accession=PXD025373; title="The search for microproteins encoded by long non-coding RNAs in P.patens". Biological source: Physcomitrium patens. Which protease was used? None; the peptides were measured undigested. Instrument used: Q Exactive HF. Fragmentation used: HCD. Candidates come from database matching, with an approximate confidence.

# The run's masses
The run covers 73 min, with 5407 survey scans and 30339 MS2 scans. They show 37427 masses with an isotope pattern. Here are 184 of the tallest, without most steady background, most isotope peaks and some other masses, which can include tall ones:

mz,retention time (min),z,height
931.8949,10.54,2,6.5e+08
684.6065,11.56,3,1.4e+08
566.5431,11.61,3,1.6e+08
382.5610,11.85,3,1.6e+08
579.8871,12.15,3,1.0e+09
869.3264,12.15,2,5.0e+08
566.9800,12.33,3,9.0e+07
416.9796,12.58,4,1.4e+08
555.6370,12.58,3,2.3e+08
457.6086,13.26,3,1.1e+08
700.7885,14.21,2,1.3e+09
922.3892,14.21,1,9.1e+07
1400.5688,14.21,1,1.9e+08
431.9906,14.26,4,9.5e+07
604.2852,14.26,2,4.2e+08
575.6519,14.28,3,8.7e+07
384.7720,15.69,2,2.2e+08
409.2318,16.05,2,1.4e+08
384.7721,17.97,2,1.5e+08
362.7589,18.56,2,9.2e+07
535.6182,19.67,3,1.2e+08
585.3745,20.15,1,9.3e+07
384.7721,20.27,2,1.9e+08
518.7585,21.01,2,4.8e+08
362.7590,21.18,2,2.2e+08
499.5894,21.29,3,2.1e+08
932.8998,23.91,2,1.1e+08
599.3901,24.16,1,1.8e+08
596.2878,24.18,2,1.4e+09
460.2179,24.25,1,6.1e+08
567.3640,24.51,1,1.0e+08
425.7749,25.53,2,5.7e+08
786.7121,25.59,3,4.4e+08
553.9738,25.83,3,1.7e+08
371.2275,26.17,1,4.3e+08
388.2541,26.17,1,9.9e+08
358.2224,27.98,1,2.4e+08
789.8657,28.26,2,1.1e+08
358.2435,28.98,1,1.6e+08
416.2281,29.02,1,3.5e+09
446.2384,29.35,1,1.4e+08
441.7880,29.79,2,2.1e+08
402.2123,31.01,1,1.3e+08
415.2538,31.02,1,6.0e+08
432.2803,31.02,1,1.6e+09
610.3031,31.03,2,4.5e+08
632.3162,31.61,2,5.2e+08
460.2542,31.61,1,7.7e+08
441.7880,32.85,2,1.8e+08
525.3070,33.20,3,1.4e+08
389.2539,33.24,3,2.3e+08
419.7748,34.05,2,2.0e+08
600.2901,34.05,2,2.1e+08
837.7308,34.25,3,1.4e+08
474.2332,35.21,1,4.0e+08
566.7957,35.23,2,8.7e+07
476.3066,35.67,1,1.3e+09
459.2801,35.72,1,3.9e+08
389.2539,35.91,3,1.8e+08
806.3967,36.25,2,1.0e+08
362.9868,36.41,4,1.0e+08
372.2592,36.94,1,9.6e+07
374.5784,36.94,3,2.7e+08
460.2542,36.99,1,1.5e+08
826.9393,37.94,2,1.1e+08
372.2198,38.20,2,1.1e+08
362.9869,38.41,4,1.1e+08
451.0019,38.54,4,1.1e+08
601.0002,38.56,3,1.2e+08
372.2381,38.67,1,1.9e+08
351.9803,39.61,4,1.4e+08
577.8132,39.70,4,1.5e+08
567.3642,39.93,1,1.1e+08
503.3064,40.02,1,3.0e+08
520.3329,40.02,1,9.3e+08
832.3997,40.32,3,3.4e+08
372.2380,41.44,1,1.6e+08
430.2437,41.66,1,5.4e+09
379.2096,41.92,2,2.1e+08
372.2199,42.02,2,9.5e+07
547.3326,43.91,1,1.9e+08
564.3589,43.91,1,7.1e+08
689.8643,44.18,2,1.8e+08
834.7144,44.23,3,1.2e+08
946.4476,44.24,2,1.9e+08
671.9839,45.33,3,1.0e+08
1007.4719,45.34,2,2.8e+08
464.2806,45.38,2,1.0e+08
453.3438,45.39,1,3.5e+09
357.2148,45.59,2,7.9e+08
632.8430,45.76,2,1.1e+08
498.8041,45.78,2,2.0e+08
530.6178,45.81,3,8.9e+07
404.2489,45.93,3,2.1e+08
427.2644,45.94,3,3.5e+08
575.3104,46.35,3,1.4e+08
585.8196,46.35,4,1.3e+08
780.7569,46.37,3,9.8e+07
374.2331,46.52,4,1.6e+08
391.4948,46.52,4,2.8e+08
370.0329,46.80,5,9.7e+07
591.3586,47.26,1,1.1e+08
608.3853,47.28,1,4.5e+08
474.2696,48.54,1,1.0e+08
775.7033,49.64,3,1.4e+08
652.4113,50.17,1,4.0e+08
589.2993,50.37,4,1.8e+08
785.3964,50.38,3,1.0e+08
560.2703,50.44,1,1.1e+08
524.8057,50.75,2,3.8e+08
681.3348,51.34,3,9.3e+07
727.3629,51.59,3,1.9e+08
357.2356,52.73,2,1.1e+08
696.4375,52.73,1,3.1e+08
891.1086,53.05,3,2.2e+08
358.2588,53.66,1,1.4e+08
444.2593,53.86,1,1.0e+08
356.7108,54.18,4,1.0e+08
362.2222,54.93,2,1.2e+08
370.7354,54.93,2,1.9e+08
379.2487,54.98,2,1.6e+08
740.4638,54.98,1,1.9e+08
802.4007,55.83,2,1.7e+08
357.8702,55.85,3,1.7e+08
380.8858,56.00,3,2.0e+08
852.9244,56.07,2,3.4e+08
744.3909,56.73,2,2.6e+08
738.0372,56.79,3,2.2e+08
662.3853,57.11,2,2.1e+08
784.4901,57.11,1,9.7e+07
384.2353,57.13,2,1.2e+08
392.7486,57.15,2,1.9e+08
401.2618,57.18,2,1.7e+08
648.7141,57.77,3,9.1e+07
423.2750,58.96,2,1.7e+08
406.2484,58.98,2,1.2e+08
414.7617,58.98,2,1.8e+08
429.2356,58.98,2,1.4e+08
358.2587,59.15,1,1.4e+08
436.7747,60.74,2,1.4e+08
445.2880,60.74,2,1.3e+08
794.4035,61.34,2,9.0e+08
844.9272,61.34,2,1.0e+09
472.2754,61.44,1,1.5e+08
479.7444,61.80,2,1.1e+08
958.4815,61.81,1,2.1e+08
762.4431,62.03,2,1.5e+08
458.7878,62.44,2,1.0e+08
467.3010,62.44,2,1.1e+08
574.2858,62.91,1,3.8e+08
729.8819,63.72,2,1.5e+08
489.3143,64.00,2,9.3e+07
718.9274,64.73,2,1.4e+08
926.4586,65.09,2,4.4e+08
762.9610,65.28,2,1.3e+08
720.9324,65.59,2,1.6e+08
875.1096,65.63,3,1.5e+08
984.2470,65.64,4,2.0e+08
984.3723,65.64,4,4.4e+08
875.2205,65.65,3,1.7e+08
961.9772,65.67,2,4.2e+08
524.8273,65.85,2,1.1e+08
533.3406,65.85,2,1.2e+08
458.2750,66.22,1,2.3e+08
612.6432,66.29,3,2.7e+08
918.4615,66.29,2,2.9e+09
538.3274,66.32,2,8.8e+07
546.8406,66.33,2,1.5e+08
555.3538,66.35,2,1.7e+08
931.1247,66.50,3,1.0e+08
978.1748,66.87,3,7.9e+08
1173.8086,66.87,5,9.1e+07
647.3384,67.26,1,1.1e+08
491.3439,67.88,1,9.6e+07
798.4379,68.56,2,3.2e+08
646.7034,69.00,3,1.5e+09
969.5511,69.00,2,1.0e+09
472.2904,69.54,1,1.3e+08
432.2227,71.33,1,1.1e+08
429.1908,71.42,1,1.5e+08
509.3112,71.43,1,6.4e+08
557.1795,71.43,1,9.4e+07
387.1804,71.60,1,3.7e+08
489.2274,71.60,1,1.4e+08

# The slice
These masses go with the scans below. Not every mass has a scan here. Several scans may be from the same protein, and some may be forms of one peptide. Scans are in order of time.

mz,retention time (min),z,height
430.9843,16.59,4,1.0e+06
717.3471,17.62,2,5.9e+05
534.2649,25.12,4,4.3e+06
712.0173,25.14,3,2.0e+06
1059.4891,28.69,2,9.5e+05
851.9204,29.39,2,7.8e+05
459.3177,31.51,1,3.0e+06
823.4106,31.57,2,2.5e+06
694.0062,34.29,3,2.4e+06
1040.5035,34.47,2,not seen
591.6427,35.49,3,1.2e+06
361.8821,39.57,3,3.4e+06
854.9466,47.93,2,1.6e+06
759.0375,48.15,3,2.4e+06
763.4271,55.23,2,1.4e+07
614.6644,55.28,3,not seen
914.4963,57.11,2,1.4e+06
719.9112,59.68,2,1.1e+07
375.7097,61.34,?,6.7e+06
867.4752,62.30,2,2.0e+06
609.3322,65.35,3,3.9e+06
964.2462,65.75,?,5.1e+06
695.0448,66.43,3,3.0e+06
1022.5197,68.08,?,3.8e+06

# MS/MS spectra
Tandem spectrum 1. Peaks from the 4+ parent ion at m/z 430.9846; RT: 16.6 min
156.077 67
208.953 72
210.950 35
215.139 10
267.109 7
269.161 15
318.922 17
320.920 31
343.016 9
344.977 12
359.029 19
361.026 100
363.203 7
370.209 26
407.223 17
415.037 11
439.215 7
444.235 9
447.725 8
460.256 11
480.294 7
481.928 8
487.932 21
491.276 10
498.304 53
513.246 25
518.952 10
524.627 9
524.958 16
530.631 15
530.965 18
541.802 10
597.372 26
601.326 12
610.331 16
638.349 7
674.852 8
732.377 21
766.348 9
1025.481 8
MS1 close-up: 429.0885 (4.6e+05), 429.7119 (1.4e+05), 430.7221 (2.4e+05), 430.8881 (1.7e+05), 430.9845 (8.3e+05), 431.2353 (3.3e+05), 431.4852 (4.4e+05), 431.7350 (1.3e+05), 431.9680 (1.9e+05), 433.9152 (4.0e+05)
Assignments:
156.077	y(1)
498.304	y(4)
597.372	y(5)
370.209	y(3)
513.246	b(9)^2+
487.932	y(13)^3+
530.965	y(14)^3+ isotope
407.223	y(11)^3+
610.331	y(11)^2+
530.631	y(14)^3+
269.161	y(2)
601.326	y(11)-H2O^2+
215.139	internal TL
491.276	y(9)^2+
541.802	y(10)^2+
1025.481	b(9)
674.852	y(12)^2+
267.109	internal EH
480.294	y(4)-H2O
Shortlist: {"MKIEHTNGNVVKTLH": "confident"}
Source protein: Glycosyltransferase (LOC112293676, A0A2K1J9H0)

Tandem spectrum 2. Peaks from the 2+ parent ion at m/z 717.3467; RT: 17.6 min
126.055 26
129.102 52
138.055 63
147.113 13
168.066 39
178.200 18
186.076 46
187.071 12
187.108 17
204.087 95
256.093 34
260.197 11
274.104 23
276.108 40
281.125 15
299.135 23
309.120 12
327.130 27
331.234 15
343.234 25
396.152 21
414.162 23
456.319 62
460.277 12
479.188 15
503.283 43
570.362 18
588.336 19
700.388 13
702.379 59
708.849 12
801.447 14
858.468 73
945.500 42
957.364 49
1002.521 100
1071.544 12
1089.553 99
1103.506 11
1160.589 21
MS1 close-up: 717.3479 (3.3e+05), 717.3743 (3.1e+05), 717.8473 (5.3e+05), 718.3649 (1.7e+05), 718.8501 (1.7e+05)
Assignments:
1002.521	y(11)
1089.553	y(12)
858.468	y(9)
702.379	y(7)
129.102	y(1)-H2O
945.500	y(10)
256.093	b(3)-H2O
327.130	b(4)-H2O
414.162	b(5)-H2O
274.104	b(3)
1160.589	y(13)
588.336	y(6)
331.234	y(3)
801.447	y(8)
147.113	y(1)
460.277	y(4)
1071.544	y(12)-H2O
187.071	b(2)
260.197	y(2)
Shortlist: {"EGSASGSGVNGAEALK": "confident"}
Source protein: Uncharacterized protein (LOC112294793, A9RSY6)

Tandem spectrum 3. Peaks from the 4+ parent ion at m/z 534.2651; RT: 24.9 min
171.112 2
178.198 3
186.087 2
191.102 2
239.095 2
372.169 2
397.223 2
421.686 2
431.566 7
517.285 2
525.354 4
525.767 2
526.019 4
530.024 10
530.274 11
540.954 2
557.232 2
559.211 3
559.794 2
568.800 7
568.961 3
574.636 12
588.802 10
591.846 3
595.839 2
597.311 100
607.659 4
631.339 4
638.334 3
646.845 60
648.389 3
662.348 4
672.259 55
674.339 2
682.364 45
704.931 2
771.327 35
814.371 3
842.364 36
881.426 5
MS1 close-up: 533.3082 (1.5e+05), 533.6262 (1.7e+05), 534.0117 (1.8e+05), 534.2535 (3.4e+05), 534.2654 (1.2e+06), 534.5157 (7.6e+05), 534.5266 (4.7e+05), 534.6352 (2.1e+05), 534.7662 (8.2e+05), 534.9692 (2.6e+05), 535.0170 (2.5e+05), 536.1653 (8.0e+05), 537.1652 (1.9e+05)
Assignments:
597.311	y(11)^2+
646.845	y(12)^2+
672.259	b(6)
682.364	y(13)^2+
842.364	b(8)
771.327	b(7)
588.802	y(11)-NH3^2+
568.800	y(10)^2+
431.566	y(12)^3+
638.334	y(12)-NH3^2+
814.371	a(8)
674.339	y(19)^3+
559.794	y(10)-H2O^2+
557.232	b(5)
421.686	b(8)^2+
171.112	y(2)-H2O
Shortlist: {"[Acetyl]-ADRGDDVAVGASRHERNPLG": "fairly confident"}
Source protein: Uncharacterized protein (LOC112290289, A9TSE1)

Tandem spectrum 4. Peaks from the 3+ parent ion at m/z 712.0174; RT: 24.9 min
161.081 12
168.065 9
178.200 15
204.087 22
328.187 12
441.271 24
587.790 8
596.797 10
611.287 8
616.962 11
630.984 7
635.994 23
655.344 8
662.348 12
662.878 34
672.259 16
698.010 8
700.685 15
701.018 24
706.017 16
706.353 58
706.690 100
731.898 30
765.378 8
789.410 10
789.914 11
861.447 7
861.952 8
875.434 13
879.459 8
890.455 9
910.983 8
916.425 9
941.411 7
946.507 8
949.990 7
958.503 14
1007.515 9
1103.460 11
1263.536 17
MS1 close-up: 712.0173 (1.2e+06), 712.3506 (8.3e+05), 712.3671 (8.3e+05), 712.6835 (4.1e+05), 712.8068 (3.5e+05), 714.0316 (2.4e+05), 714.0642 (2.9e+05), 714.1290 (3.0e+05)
Assignments:
706.690	precursor-NH3^3+ isotope
706.353	precursor-NH3^3+
731.898	y(14)^2+
635.994	y(18)^3+
706.017	precursor-H2O^3+
672.259	b(6)
875.434	y(17)^2+
789.914	y(15)^2+ isotope
789.410	y(15)^2+
916.425	b(17)-NH3^2+
Shortlist: {"[Acetyl]-ADRGDDVAVGASRHERNPLG": "tentative"}
Source protein: Uncharacterized protein (LOC112290289, A9TSE1), if the peptide is right

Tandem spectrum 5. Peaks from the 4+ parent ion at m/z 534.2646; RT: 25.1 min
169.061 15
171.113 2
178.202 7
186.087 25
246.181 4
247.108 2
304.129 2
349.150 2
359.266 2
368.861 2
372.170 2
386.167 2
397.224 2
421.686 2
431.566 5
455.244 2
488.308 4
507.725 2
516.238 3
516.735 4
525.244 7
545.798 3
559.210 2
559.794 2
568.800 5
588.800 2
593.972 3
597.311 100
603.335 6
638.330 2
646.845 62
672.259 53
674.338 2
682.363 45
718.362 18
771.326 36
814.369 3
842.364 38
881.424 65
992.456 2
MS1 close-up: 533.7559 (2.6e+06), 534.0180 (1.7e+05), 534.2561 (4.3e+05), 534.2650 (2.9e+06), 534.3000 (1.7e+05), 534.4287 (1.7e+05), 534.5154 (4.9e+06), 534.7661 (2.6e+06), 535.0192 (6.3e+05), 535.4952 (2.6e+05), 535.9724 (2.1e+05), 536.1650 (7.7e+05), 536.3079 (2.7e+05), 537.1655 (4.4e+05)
The same precursor as scan 3 and at about the same time. Recurring here: that scan's b(8), b(8)^2+, y(10)^2+, y(11)^2+, y(12)^2+, y(12)^3+, y(13)^2+ and y(19)^3+.
Assignments:
597.311	y(11)^2+
646.845	y(12)^2+
672.259	b(6)
682.363	y(13)^2+
842.364	b(8)
771.326	b(7)
431.566	y(12)^3+
568.800	y(10)^2+
814.369	a(8)
674.338	y(19)^3+
421.686	b(8)^2+
638.330	y(12)-NH3^2+
588.800	y(11)-NH3^2+
559.794	y(10)-H2O^2+
455.244	y(13)^3+
171.113	y(2)-H2O
386.167	b(7)^2+
Shortlist: {"[Acetyl]-ADRGDDVAVGASRHERNPLG": "fairly confident"}
Source protein: Uncharacterized protein (LOC112290289, A9TSE1)

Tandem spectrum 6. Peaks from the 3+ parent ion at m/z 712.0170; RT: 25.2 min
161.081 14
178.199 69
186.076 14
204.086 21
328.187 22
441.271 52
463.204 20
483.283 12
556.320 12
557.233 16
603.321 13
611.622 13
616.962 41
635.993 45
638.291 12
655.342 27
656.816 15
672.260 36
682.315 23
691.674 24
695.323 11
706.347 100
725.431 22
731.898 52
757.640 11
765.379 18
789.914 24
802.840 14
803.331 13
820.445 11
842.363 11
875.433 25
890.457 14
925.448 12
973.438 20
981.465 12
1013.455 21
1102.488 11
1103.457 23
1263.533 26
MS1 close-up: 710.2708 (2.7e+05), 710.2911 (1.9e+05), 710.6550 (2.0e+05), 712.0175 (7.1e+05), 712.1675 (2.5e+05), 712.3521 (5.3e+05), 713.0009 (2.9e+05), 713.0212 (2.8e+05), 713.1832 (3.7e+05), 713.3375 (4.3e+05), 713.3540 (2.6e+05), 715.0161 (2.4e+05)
The same neutral mass as scan 3, in a different charge state and at about the same time. Shared peaks include that scan's b(5), b(6) and b(8).
Assignments:
706.347	precursor-NH3^3+
731.898	y(14)^2+
635.993	y(18)^3+
672.260	b(6)
875.433	y(17)^2+
557.233	b(5)
656.816	b(13)^2+
556.320	y(5)
842.363	b(8)
Shortlist: {"[Acetyl]-ADRGDDVAVGASRHERNPLG": "fairly confident"}
Source protein: Uncharacterized protein (LOC112290289, A9TSE1)

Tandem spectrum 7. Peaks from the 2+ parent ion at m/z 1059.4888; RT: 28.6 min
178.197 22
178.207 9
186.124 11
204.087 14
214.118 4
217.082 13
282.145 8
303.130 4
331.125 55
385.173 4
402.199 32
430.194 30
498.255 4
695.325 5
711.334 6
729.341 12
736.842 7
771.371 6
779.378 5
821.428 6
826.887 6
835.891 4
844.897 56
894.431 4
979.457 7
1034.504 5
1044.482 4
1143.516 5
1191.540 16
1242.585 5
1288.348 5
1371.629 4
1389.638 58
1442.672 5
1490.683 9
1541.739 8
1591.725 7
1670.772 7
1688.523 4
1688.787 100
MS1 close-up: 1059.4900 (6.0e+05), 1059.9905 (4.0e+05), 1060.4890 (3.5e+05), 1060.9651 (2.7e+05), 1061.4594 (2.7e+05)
Assignments:
1688.787	y(16)
1389.638	y(13)
844.897	y(16)^2+
331.125	b(3)
402.199	a(4)
430.194	b(4)
1191.540	y(11)
217.082	b(2)
729.341	b(7)
186.124	internal NV-CO
1490.683	y(14)
736.842	y(14)-H2O^2+
1670.772	y(16)-H2O
1591.725	y(15)
979.457	y(9)
711.334	b(7)-H2O
779.378	y(7)
695.325	y(13)^2+
303.130	a(3)
385.173	internal TPDA
214.118	internal NV
835.891	y(16)-H2O^2+
1371.629	y(13)-H2O
894.431	y(17)^2+
498.255	internal PTTPT
Shortlist: {"SENVPTTPTPDAESETSKVE": "fairly confident"}
Source protein: Cytochrome b5 heme-binding domain-containing protein (LOC112283751, A0A7I4FCB3)

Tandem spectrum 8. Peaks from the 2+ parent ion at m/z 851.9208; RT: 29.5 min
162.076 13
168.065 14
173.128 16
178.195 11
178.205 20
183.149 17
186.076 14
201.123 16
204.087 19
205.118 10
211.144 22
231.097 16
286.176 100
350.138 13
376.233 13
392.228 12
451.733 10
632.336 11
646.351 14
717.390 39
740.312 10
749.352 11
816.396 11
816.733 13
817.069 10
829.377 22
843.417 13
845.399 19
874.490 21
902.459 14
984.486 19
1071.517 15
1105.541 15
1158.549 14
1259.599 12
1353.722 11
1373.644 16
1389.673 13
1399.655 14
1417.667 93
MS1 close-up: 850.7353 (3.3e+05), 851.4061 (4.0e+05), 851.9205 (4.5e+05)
Assignments:
286.176	y(3)
1417.667	b(14)
984.486	b(9)
1071.517	b(10)
1158.549	b(11)
1399.655	b(14)-H2O
1389.673	a(14)
1259.599	b(12)
749.352	b(15)-NH3^2+
Shortlist: {"GDNQATRQLSSTGTPLG": "fairly confident"}
Source protein: Uncharacterized protein (LOC112294793, A9RSY6)

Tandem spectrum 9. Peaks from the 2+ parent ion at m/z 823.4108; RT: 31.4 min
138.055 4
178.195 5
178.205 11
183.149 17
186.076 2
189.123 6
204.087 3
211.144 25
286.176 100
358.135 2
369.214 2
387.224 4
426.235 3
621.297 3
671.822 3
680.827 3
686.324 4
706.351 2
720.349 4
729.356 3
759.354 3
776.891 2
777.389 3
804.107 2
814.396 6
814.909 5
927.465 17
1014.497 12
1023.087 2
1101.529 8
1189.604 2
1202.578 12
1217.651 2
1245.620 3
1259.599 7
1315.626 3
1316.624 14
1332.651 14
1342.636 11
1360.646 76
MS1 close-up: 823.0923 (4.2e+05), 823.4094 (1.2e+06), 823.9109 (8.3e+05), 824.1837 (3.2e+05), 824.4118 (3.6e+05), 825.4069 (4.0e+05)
Relative to scan 8, this peptide measures about 57.02 Da lighter. The peaks in common include that scan's y(3). Shifted by that mass: scan 8's b(9) to 927.465 (b(8) here), b(10) to 1014.497 (b(9) here), b(11) to 1101.529 (b(10) here), b(12) to 1202.578 (b(11) here), b(14) to 1360.646 (b(13) here).
Assignments:
286.176	y(3)
1360.646	b(13)
211.144	internal PL
927.465	b(8)
183.149	internal PL-CO
1332.651	a(13)
1014.497	b(9)
1202.578	b(11)
1342.636	b(13)-H2O
1101.529	b(10)
1259.599	b(12)
189.123	y(2)
720.349	b(14)-H2O^2+
387.224	y(4)
686.324	b(6)
426.235	y(5)-H2O
680.827	b(13)^2+
621.297	b(12)-H2O^2+
777.389	b(15)-NH3^2+
729.356	b(14)^2+
671.822	b(13)-H2O^2+
369.214	y(4)-H2O
1217.651	y(12)
776.891	b(15)-H2O^2+
358.135	b(3)
Shortlist: {"DNQATRQLSSTGTPLG": "confident"}
Source protein: Uncharacterized protein (LOC112294793, A9RSY6)

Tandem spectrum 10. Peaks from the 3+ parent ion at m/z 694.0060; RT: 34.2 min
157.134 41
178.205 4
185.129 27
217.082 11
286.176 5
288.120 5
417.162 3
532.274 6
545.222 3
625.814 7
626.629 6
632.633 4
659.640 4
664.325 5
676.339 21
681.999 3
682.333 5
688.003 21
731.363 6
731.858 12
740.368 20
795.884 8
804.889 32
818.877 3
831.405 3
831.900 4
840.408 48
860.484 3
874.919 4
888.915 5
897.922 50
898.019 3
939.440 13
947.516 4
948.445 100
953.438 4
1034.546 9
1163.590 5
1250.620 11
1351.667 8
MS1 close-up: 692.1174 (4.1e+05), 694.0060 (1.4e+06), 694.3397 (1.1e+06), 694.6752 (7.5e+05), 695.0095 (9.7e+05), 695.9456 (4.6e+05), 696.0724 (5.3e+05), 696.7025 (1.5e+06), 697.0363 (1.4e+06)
Assignments:
948.445	y(17)^2+
897.922	y(16)^2+
840.408	y(15)^2+
157.134	a(2)
804.889	y(14)^2+
185.129	b(2)
676.339	y(12)^2+
688.003	precursor-H2O^3+
740.368	y(13)^2+
939.440	y(17)-H2O^2+
731.858	y(13)-NH3^2+
217.082	internal TD
1250.620	y(11)
1034.546	y(9)
1351.667	y(12)
795.884	y(14)-H2O^2+
625.814	y(11)^2+
532.274	y(4)
731.363	y(13)-H2O^2+
288.120	internal TDA
286.176	b(3)
888.915	y(16)-H2O^2+
1163.590	y(10)
831.900	y(15)-NH3^2+
632.633	y(17)^3+
947.516	y(8)
860.484	y(7)
831.405	y(15)-H2O^2+
417.162	internal TDAE
Shortlist: {"ALTDAEQTSESSSLKRDLE": "confident"}
Source protein: 2-carboxy-D-arabinitol-1-phosphatase (LOC112277504, A0A2K1IEB2)

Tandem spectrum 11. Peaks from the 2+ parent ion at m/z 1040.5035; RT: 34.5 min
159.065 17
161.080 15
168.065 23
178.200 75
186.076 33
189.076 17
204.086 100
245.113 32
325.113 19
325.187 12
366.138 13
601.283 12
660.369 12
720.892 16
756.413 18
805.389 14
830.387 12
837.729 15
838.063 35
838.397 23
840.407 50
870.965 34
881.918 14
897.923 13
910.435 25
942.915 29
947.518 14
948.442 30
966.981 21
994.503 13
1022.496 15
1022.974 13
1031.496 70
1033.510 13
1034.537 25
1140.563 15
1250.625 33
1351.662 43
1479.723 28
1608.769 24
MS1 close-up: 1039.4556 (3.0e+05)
Same neutral mass as scan 10, at another charge and at about the same time. Recurring here: scan 10's y(8), y(9), y(11), y(12), y(15)^2+, y(16)^2+ and y(17)^2+.
Assignments:
1031.496	precursor-H2O^2+
840.407	y(15)^2+
1351.662	y(12)
1250.625	y(11)
948.442	y(17)^2+
1479.723	y(13)
910.435	b(17)^2+
1034.537	y(9)
1608.769	y(14)
966.981	b(18)^2+
756.413	y(6)-NH3
947.518	y(8)
897.923	y(16)^2+
601.283	b(6)
830.387	b(8)
660.369	y(5)
Shortlist: {"ALTDAEQTSESSSLKRDLE": "confident"}
Source protein: 2-carboxy-D-arabinitol-1-phosphatase (LOC112277504, A0A2K1IEB2)

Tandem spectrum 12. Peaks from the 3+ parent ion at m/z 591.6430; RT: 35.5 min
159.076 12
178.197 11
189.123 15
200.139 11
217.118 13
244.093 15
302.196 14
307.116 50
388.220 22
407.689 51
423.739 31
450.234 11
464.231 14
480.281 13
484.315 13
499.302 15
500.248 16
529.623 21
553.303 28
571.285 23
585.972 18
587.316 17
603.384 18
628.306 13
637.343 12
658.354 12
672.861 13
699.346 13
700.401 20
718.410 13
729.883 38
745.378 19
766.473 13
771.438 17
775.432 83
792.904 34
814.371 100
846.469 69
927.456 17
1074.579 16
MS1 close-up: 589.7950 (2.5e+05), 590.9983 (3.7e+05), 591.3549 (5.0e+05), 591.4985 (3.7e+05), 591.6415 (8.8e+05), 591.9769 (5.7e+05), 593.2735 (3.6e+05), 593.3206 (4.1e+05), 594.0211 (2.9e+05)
Assignments:
814.371	b(8)
775.432	y(8)
846.469	y(9)
407.689	b(8)^2+
729.883	y(15)^2+
792.904	b(16)^2+
423.739	y(9)^2+
553.303	y(17)^3+
571.285	b(6)
388.220	y(8)^2+
529.623	y(16)^3+
700.401	y(7)-H2O
603.384	y(6)
585.972	precursor-NH3^3+
927.456	b(9)
500.248	b(5)
1074.579	y(11)
189.123	y(2)
244.093	internal QD
464.231	b(9)^2+
302.196	y(6)^2+
699.346	b(7)
480.281	y(10)^2+
718.410	y(7)
672.861	y(14)^2+
637.343	y(13)^2+
159.076	a(2)
200.139	internal AK
Shortlist: {"DAKNAAQDLAGDAKSKIG": "confident"}
Source protein: Uncharacterized protein (LOC112294793, A9RSY6)

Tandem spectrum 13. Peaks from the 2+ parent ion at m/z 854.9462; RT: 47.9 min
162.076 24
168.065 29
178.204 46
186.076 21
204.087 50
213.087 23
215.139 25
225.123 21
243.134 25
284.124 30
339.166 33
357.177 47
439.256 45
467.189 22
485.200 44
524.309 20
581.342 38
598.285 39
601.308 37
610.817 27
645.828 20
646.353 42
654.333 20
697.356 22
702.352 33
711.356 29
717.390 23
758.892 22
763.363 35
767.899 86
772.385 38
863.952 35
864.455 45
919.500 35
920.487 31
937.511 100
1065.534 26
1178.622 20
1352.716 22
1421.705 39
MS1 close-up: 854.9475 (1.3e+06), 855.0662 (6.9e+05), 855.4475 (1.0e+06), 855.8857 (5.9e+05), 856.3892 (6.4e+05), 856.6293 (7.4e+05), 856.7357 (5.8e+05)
Assignments:
937.511	b(9)
767.899	b(15)^2+
357.177	b(3)
485.200	internal PDASN
1421.705	b(14)
598.285	internal PDASNI
581.342	internal PLKNGA
772.385	y(8)
919.500	b(9)-H2O
702.352	b(14)-H2O^2+
339.166	b(3)-H2O
920.487	b(9)-NH3
284.124	internal APD
711.356	b(14)^2+
610.817	b(12)^2+
243.134	b(2)
215.139	a(2)
213.087	internal PD
758.892	b(15)-H2O^2+
1352.716	y(14)
225.123	b(2)-H2O
654.333	b(13)^2+
Shortlist: {"ELNPLKNGAPDASNIVG": "fairly confident"}
Source protein: Uncharacterized protein (LOC112294793, A9RSY6)

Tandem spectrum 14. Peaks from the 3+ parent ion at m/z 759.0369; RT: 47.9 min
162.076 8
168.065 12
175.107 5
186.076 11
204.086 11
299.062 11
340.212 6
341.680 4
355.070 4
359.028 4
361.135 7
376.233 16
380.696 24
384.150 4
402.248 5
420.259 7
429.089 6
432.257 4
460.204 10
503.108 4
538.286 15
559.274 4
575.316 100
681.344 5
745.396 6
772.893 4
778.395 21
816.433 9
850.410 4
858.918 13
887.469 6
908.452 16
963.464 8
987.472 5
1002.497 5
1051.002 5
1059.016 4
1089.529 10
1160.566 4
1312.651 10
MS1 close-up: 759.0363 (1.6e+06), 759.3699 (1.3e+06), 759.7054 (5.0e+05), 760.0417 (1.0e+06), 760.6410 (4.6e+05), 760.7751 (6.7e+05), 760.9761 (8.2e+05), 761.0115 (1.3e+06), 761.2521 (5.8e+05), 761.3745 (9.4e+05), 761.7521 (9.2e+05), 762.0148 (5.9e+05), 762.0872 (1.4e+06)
Assignments:
908.452	y(19)^2+
858.918	y(18)^2+
1089.529	y(11)
460.204	b(5)
816.433	y(8)
361.135	b(4)
887.469	y(9)
745.396	y(7)
1002.497	y(10)
1051.002	b(22)^2+
175.107	y(2)
772.893	y(16)^2+
1059.016	y(22)^2+
850.410	y(18)-NH3^2+
1160.566	y(12)
559.274	b(6)
Shortlist: {"ASSDVVGDAKNAASDAANRATQGV": "confident"}
Source protein: Uncharacterized protein (LOC112294793, A9RSY6)

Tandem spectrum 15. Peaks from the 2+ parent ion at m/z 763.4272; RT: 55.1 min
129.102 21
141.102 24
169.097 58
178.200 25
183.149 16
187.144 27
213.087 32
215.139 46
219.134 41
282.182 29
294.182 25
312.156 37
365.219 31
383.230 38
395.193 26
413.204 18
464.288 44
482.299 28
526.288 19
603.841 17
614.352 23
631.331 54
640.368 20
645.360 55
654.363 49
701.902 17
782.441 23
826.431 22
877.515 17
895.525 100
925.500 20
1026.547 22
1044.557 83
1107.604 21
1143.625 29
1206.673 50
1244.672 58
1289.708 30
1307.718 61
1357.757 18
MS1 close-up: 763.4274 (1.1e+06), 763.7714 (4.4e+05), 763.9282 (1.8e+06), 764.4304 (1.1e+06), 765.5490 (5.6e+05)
Assignments:
895.525	b(9)
1044.557	y(10)
1307.718	b(13)
169.097	b(2)
1244.672	y(12)
645.360	b(13)-H2O^2+
631.331	y(6)
1206.673	b(12)
654.363	b(13)^2+
215.139	internal IT
464.288	b(5)-H2O
219.134	y(2)
383.230	b(4)
312.156	internal PDV
213.087	internal PD
365.219	b(4)-H2O
1289.708	b(13)-H2O
1143.625	y(11)
282.182	b(3)
482.299	b(5)
187.144	internal IT-CO
141.102	a(2)
782.441	b(8)
1026.547	y(10)-H2O
1107.604	b(11)
526.288	internal PDVTL
1357.757	y(13)
413.204	internal PDVT
603.841	b(12)^2+
701.902	b(14)-H2O^2+
877.515	b(9)-H2O
Shortlist: {"APITVGDKIPDVTLS": "confident"}
Source protein: Glutaredoxin-dependent peroxiredoxin (LOC112274448, A0A2K1L278)

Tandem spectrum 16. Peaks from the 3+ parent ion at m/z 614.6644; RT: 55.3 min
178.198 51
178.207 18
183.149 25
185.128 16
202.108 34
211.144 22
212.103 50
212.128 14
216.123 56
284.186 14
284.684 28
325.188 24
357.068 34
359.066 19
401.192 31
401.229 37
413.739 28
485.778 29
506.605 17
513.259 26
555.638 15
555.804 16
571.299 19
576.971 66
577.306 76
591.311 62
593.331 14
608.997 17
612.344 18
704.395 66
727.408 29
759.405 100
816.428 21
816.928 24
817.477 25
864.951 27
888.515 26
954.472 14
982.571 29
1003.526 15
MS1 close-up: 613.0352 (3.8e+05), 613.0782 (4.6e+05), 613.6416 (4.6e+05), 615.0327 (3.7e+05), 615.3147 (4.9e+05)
Assignments:
759.405	y(15)^2+
577.306	y(17)^3+ isotope
576.971	y(17)^3+
704.395	y(7)
591.311	y(6)
727.408	y(15)-CH4SO^2+
864.951	y(17)^2+
888.515	y(9)
513.259	b(10)^2+
817.477	y(8)
183.149	a(2)
816.928	y(16)^2+ isotope
325.188	b(3)
211.144	b(2)
816.428	y(16)^2+
506.605	y(15)^3+
593.331	precursor-CH4SO^3+
954.472	b(9)
Shortlist: {"LPNPM[Oxidation]EAGKALISKVSGN": "leaning", "LPNPM[Oxidation]EAGKALLSKVSGN": "doubtful"}
The sequence fits with Ile and with Leu.
Source protein: Uncharacterized protein (LOC112294793, A9RSY6)

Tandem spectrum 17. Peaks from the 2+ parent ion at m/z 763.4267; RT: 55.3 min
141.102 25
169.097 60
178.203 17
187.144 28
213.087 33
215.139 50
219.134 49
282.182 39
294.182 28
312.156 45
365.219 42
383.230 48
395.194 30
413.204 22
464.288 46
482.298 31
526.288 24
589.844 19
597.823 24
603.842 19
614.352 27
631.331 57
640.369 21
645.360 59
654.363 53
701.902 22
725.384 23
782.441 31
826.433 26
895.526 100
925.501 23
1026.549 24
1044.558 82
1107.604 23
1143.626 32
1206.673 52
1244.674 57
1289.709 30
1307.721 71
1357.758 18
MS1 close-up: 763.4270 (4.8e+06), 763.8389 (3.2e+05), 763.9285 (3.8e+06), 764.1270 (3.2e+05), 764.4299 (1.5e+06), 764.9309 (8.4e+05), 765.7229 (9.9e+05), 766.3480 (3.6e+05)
The same precursor as scan 15 and at about the same time. Recurring here: scan 15's b(13), b(13)^2+, y(2), y(6), y(10), y(11), y(12) and y(13).
Assignments:
895.526	b(9)
1044.558	y(10)
1307.721	b(13)
169.097	b(2)
645.360	b(13)-H2O^2+
631.331	y(6)
1244.674	y(12)
654.363	b(13)^2+
1206.673	b(12)
215.139	internal IT
219.134	y(2)
383.230	b(4)
464.288	b(5)-H2O
312.156	internal PDV
365.219	b(4)-H2O
282.182	b(3)
213.087	internal PD
1143.626	y(11)
782.441	b(8)
482.298	b(5)
1289.709	b(13)-H2O
187.144	internal IT-CO
141.102	a(2)
526.288	internal PDVTL
1026.549	y(10)-H2O
1107.604	b(11)
413.204	internal PDVT
701.902	b(14)-H2O^2+
603.842	b(12)^2+
1357.758	y(13)
Shortlist: {"APITVGDKIPDVTLS": "confident"}
Source protein: Glutaredoxin-dependent peroxiredoxin (LOC112274448, A0A2K1L278)

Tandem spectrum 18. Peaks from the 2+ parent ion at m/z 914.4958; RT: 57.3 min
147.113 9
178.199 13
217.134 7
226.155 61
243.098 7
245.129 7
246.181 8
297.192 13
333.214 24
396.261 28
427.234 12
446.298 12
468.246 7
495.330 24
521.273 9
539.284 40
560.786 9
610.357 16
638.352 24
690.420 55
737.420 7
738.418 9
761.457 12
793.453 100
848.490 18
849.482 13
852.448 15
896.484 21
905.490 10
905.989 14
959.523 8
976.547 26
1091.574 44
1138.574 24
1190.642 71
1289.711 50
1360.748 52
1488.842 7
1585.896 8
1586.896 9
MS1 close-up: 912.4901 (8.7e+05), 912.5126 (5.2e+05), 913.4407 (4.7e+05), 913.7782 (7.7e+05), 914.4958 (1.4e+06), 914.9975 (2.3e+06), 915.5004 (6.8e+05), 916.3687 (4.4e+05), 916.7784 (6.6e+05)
Assignments:
793.453	y(15)^2+
1190.642	y(11)
226.155	internal PK
690.420	y(6)
1360.748	y(13)
1289.711	y(12)
1091.574	y(10)
539.284	b(5)
396.261	internal PKAV
976.547	y(9)
495.330	internal PKAVV
638.352	b(6)
1138.574	b(11)
333.214	y(3)
848.490	y(8)
610.357	a(6)
852.448	b(8)
905.989	precursor-NH3^2+
297.192	internal PKA
761.457	y(7)
446.298	y(4)
905.490	precursor-H2O^2+
521.273	b(5)-H2O
147.113	y(1)
560.786	b(11)-H2O^2+
1586.896	y(15) isotope
959.523	y(9)-NH3
1585.896	y(15)
246.181	y(2)
737.420	b(7)
217.134	internal PF-CO
243.098	b(2)
1488.842	y(14)
468.246	b(4)
245.129	internal PF
Shortlist: {"[Acetyl]-AEPKAVVDQSAPFLSVK": "confident"}
Source protein: Uncharacterized protein (LOC112277340, A0A2K1IDX4)

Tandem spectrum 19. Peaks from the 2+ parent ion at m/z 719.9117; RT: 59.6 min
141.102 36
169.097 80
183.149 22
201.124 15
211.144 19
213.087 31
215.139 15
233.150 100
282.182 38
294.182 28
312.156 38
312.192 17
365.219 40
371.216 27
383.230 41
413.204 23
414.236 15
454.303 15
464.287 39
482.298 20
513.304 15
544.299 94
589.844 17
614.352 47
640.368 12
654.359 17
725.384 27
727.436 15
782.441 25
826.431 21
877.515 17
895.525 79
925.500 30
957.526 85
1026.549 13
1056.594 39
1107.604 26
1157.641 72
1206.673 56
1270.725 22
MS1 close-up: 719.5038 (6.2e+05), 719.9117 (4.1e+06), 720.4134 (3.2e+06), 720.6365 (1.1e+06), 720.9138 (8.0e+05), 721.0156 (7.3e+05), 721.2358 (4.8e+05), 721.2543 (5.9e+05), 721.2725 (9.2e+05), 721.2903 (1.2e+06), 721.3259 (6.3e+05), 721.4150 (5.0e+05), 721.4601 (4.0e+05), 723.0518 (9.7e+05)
Compared with scan 17, the neutral mass is about 87.03 Da lighter. Shared peaks include that scan's b(3), b(4), b(5), b(8), b(9), b(11), b(12) and b(13)^2+. Shifted by that mass: scan 17's y(6) to 544.299 (y(5) here), y(10) to 957.526 (y(9) here), y(11) to 1056.594 (y(10) here), y(12) to 1157.641 (y(11) here), y(13) to 1270.725 (y(12) here).
Assignments:
233.150	y(2)
544.299	y(5)
957.526	y(9)
169.097	b(2)
895.525	b(9)
1157.641	y(11)
1206.673	b(12)
383.230	b(4)
365.219	b(4)-H2O
464.287	b(5)-H2O
1056.594	y(10)
312.156	internal PDV
282.182	b(3)
141.102	a(2)
213.087	internal PD
294.182	internal PIT-H2O
1107.604	b(11)
782.441	b(8)
413.204	internal PDVT
1270.725	y(12)
183.149	internal PI-CO
482.298	b(5)
211.144	internal PI
877.515	b(9)-H2O
312.192	internal PIT
654.359	b(13)^2+
414.236	internal GDKI
201.124	internal TV
454.303	a(5)
215.139	y(2)-H2O
Shortlist: {"APITVGDKIPDVTL": "confident"}
Source protein: Glutaredoxin-dependent peroxiredoxin (LOC112274448, A0A2K1L278)

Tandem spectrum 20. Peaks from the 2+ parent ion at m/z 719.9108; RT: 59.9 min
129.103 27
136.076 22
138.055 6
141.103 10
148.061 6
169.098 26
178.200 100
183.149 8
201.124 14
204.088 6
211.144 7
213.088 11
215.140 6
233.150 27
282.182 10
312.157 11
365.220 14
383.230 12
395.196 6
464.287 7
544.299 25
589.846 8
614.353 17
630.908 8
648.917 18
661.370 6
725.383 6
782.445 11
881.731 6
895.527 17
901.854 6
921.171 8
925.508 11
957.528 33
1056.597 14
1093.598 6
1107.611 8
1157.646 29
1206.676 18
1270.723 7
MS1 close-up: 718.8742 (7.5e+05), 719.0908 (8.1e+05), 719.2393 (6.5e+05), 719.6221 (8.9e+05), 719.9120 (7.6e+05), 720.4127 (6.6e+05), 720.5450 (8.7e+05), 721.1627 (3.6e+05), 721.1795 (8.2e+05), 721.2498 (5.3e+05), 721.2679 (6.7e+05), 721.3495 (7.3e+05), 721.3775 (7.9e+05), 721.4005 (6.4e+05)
Same precursor as scan 19 and at about the same time. Shared peaks include scan 19's b(11), b(12), y(2), y(5), y(9), y(10), y(11) and y(12).
Assignments:
957.528	y(9)
1157.646	y(11)
233.150	y(2)
169.098	b(2)
544.299	y(5)
1206.676	b(12)
895.527	b(9)
365.220	b(4)-H2O
1056.597	y(10)
201.124	internal TV
383.230	b(4)
213.088	internal PD
782.445	b(8)
312.157	internal PDV
282.182	b(3)
141.103	a(2)
183.149	internal PI-CO
1107.611	b(11)
211.144	internal PI
464.287	b(5)-H2O
1270.723	y(12)
215.140	y(2)-H2O
Shortlist: {"APITVGDKIPDVTL": "confident"}
Source protein: Glutaredoxin-dependent peroxiredoxin (LOC112274448, A0A2K1L278)

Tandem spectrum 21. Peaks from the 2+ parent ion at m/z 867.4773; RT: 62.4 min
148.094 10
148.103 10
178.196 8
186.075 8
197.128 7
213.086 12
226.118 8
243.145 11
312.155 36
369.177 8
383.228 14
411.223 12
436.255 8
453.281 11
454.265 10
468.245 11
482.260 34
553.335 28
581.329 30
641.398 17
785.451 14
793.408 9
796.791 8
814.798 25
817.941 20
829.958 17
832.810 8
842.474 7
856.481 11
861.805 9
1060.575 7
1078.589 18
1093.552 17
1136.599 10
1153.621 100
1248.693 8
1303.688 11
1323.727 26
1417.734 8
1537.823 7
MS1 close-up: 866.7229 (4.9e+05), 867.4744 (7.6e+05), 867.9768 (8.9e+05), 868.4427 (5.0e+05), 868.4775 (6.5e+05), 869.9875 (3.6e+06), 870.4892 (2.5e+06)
Assignments:
1153.621	y(11)
312.155	b(3)
482.260	internal PDVGL
581.329	b(6)
553.335	a(6)
1323.727	y(13)
817.941	y(16)^2+
829.958	b(16)^2+
641.398	y(6)
1093.552	b(11)
383.228	a(4)
213.086	internal PD
411.223	b(4)
453.281	internal PLNK
1303.688	b(13)
468.245	b(5)
243.145	internal NK
1136.599	y(11)-NH3
793.408	b(8)
369.177	internal PDVG
1248.693	y(12)-H2O
1417.734	b(14)
1537.823	y(15)
197.128	b(2)
842.474	y(8)
Shortlist: {"VPDVGLPDVSNPLNKIG": "confident"}
Source protein: Uncharacterized protein (LOC112294793, A9RSY6)

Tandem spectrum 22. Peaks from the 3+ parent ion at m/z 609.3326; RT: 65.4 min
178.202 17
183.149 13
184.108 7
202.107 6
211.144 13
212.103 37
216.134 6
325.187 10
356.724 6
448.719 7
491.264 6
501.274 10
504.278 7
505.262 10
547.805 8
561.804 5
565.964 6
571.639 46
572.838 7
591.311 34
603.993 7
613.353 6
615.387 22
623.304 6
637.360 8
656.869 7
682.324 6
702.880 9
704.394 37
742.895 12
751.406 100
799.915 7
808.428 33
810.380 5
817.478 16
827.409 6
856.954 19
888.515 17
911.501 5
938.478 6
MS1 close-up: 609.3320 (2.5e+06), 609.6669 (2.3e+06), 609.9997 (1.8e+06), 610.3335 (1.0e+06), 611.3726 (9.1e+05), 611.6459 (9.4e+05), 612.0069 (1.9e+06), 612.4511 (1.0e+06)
Assignments:
751.406	y(15)^2+
571.639	y(17)^3+
704.394	y(7)
212.103	internal PN
591.311	y(6)
808.428	y(16)^2+
856.954	y(17)^2+
888.515	y(9)
817.478	y(8)
183.149	a(2)
211.144	b(2)
742.895	y(15)-NH3^2+
505.262	b(10)^2+
325.187	b(3)
501.274	y(15)^3+
702.880	y(14)^2+
637.360	y(13)^2+
572.838	y(12)^2+
184.108	internal PN-CO
799.915	y(16)-NH3^2+
504.278	y(5)
682.324	b(6)
938.478	b(9)
216.134	internal SK
561.804	b(11)^2+
810.380	b(8)
Shortlist: {"LPNPMEAGKALISKVSGN": "leaning", "LPNPMEAGKALLSKVSGN": "doubtful"}
The sequence fits with Ile and with Leu.
Source protein: Uncharacterized protein (LOC112294793, A9RSY6)

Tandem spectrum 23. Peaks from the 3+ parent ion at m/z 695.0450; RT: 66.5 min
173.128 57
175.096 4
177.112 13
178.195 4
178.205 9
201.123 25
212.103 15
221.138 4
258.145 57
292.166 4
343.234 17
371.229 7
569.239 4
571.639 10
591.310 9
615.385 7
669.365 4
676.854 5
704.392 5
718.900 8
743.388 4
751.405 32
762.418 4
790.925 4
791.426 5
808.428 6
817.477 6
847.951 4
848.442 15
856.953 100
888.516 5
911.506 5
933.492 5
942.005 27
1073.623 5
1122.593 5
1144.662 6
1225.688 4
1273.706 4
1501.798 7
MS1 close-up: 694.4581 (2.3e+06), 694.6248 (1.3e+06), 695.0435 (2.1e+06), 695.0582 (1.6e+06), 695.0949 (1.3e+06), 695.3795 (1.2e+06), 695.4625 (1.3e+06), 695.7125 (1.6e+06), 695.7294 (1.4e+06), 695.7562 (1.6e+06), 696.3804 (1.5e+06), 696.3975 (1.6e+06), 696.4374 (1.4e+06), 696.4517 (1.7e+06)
Assignments:
856.953	y(17)^2+
173.128	a(2)
258.145	b(3)
751.405	y(15)^2+
942.005	y(19)^2+
201.123	b(2)
343.234	a(4)
848.442	y(17)-NH3^2+
212.103	internal PN
591.310	y(6)
371.229	b(4)
1501.798	y(15)
808.428	y(16)^2+
817.477	y(8)
1144.662	y(12)
704.392	y(7)
933.492	y(19)-NH3^2+
1073.623	y(11)
888.516	y(9)
569.239	internal PNPME
1273.706	y(13)
847.951	y(17)-H2O^2+
Shortlist: {"SIGLPNPMEAGKALISKVSGN": "leaning", "SIGLPNPMEAGKALLSKVSGN": "doubtful"}
The sequence fits with Ile and with Leu.
Source protein: Uncharacterized protein (LOC112294793, A9RSY6)

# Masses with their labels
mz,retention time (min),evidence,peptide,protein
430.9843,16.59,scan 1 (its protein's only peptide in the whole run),MKIEHTNGNVVKTLH,Glycosyltransferase (A0A2K1J9H0) (rests on one peptide)
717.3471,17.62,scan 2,EGSASGSGVNGAEALK,Uncharacterized protein (A9RSY6)
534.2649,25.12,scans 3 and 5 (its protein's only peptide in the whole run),[Acetyl]-ADRGDDVAVGASRHERNPLG,Uncharacterized protein (A9TSE1) (rests on one peptide)
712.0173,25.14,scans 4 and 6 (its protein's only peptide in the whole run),[Acetyl]-ADRGDDVAVGASRHERNPLG,Uncharacterized protein (A9TSE1) (rests on one peptide)
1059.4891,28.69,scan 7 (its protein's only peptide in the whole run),SENVPTTPTPDAESETSKVE,Cytochrome b5 heme-binding domain-containing protein (A0A7I4FCB3) (rests on one peptide)
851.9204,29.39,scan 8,GDNQATRQLSSTGTPLG,Uncharacterized protein (A9RSY6)
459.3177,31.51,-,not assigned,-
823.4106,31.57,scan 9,DNQATRQLSSTGTPLG,Uncharacterized protein (A9RSY6)
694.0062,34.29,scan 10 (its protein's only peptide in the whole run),ALTDAEQTSESSSLKRDLE,2-carboxy-D-arabinitol-1-phosphatase (A0A2K1IEB2) (rests on one peptide)
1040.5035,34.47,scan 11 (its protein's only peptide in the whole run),ALTDAEQTSESSSLKRDLE,2-carboxy-D-arabinitol-1-phosphatase (A0A2K1IEB2) (rests on one peptide)
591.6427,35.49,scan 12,DAKNAAQDLAGDAKSKIG,Uncharacterized protein (A9RSY6)
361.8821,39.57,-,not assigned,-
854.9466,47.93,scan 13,ELNPLKNGAPDASNIVG,Uncharacterized protein (A9RSY6)
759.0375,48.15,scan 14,ASSDVVGDAKNAASDAANRATQGV,Uncharacterized protein (A9RSY6)
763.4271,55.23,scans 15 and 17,APITVGDKIPDVTLS,Glutaredoxin-dependent peroxiredoxin (A0A2K1L278)
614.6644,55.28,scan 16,LPNPM[Oxidation]EAGKALISKVSGN (I or L uncertain),Uncharacterized protein (A9RSY6)
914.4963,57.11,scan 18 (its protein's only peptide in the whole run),[Acetyl]-AEPKAVVDQSAPFLSVK,Uncharacterized protein (A0A2K1IDX4) (rests on one peptide)
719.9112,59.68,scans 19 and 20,APITVGDKIPDVTL,Glutaredoxin-dependent peroxiredoxin (A0A2K1L278)
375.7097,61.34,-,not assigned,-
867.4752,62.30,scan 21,VPDVGLPDVSNPLNKIG,Uncharacterized protein (A9RSY6)
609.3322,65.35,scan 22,LPNPMEAGKALISKVSGN (I or L uncertain),Uncharacterized protein (A9RSY6)
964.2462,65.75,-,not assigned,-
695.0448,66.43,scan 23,SIGLPNPMEAGKALISKVSGN (I or L uncertain),Uncharacterized protein (A9RSY6)
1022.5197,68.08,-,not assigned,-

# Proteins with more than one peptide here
- Scans 2, 8, 9, 12, 13, 14, 16, 21, 22 and 23: 9 peptides of Uncharacterized protein (LOC112294793, A9RSY6). These scans cover residues 145-229, 289-312 and 327-347 of its 347 residues.
- Scans 15, 17, 19 and 20: 2 peptides of Glutaredoxin-dependent peroxiredoxin (LOC112274448, A0A2K1L278). These scans cover residues 2-16 of its 163 residues.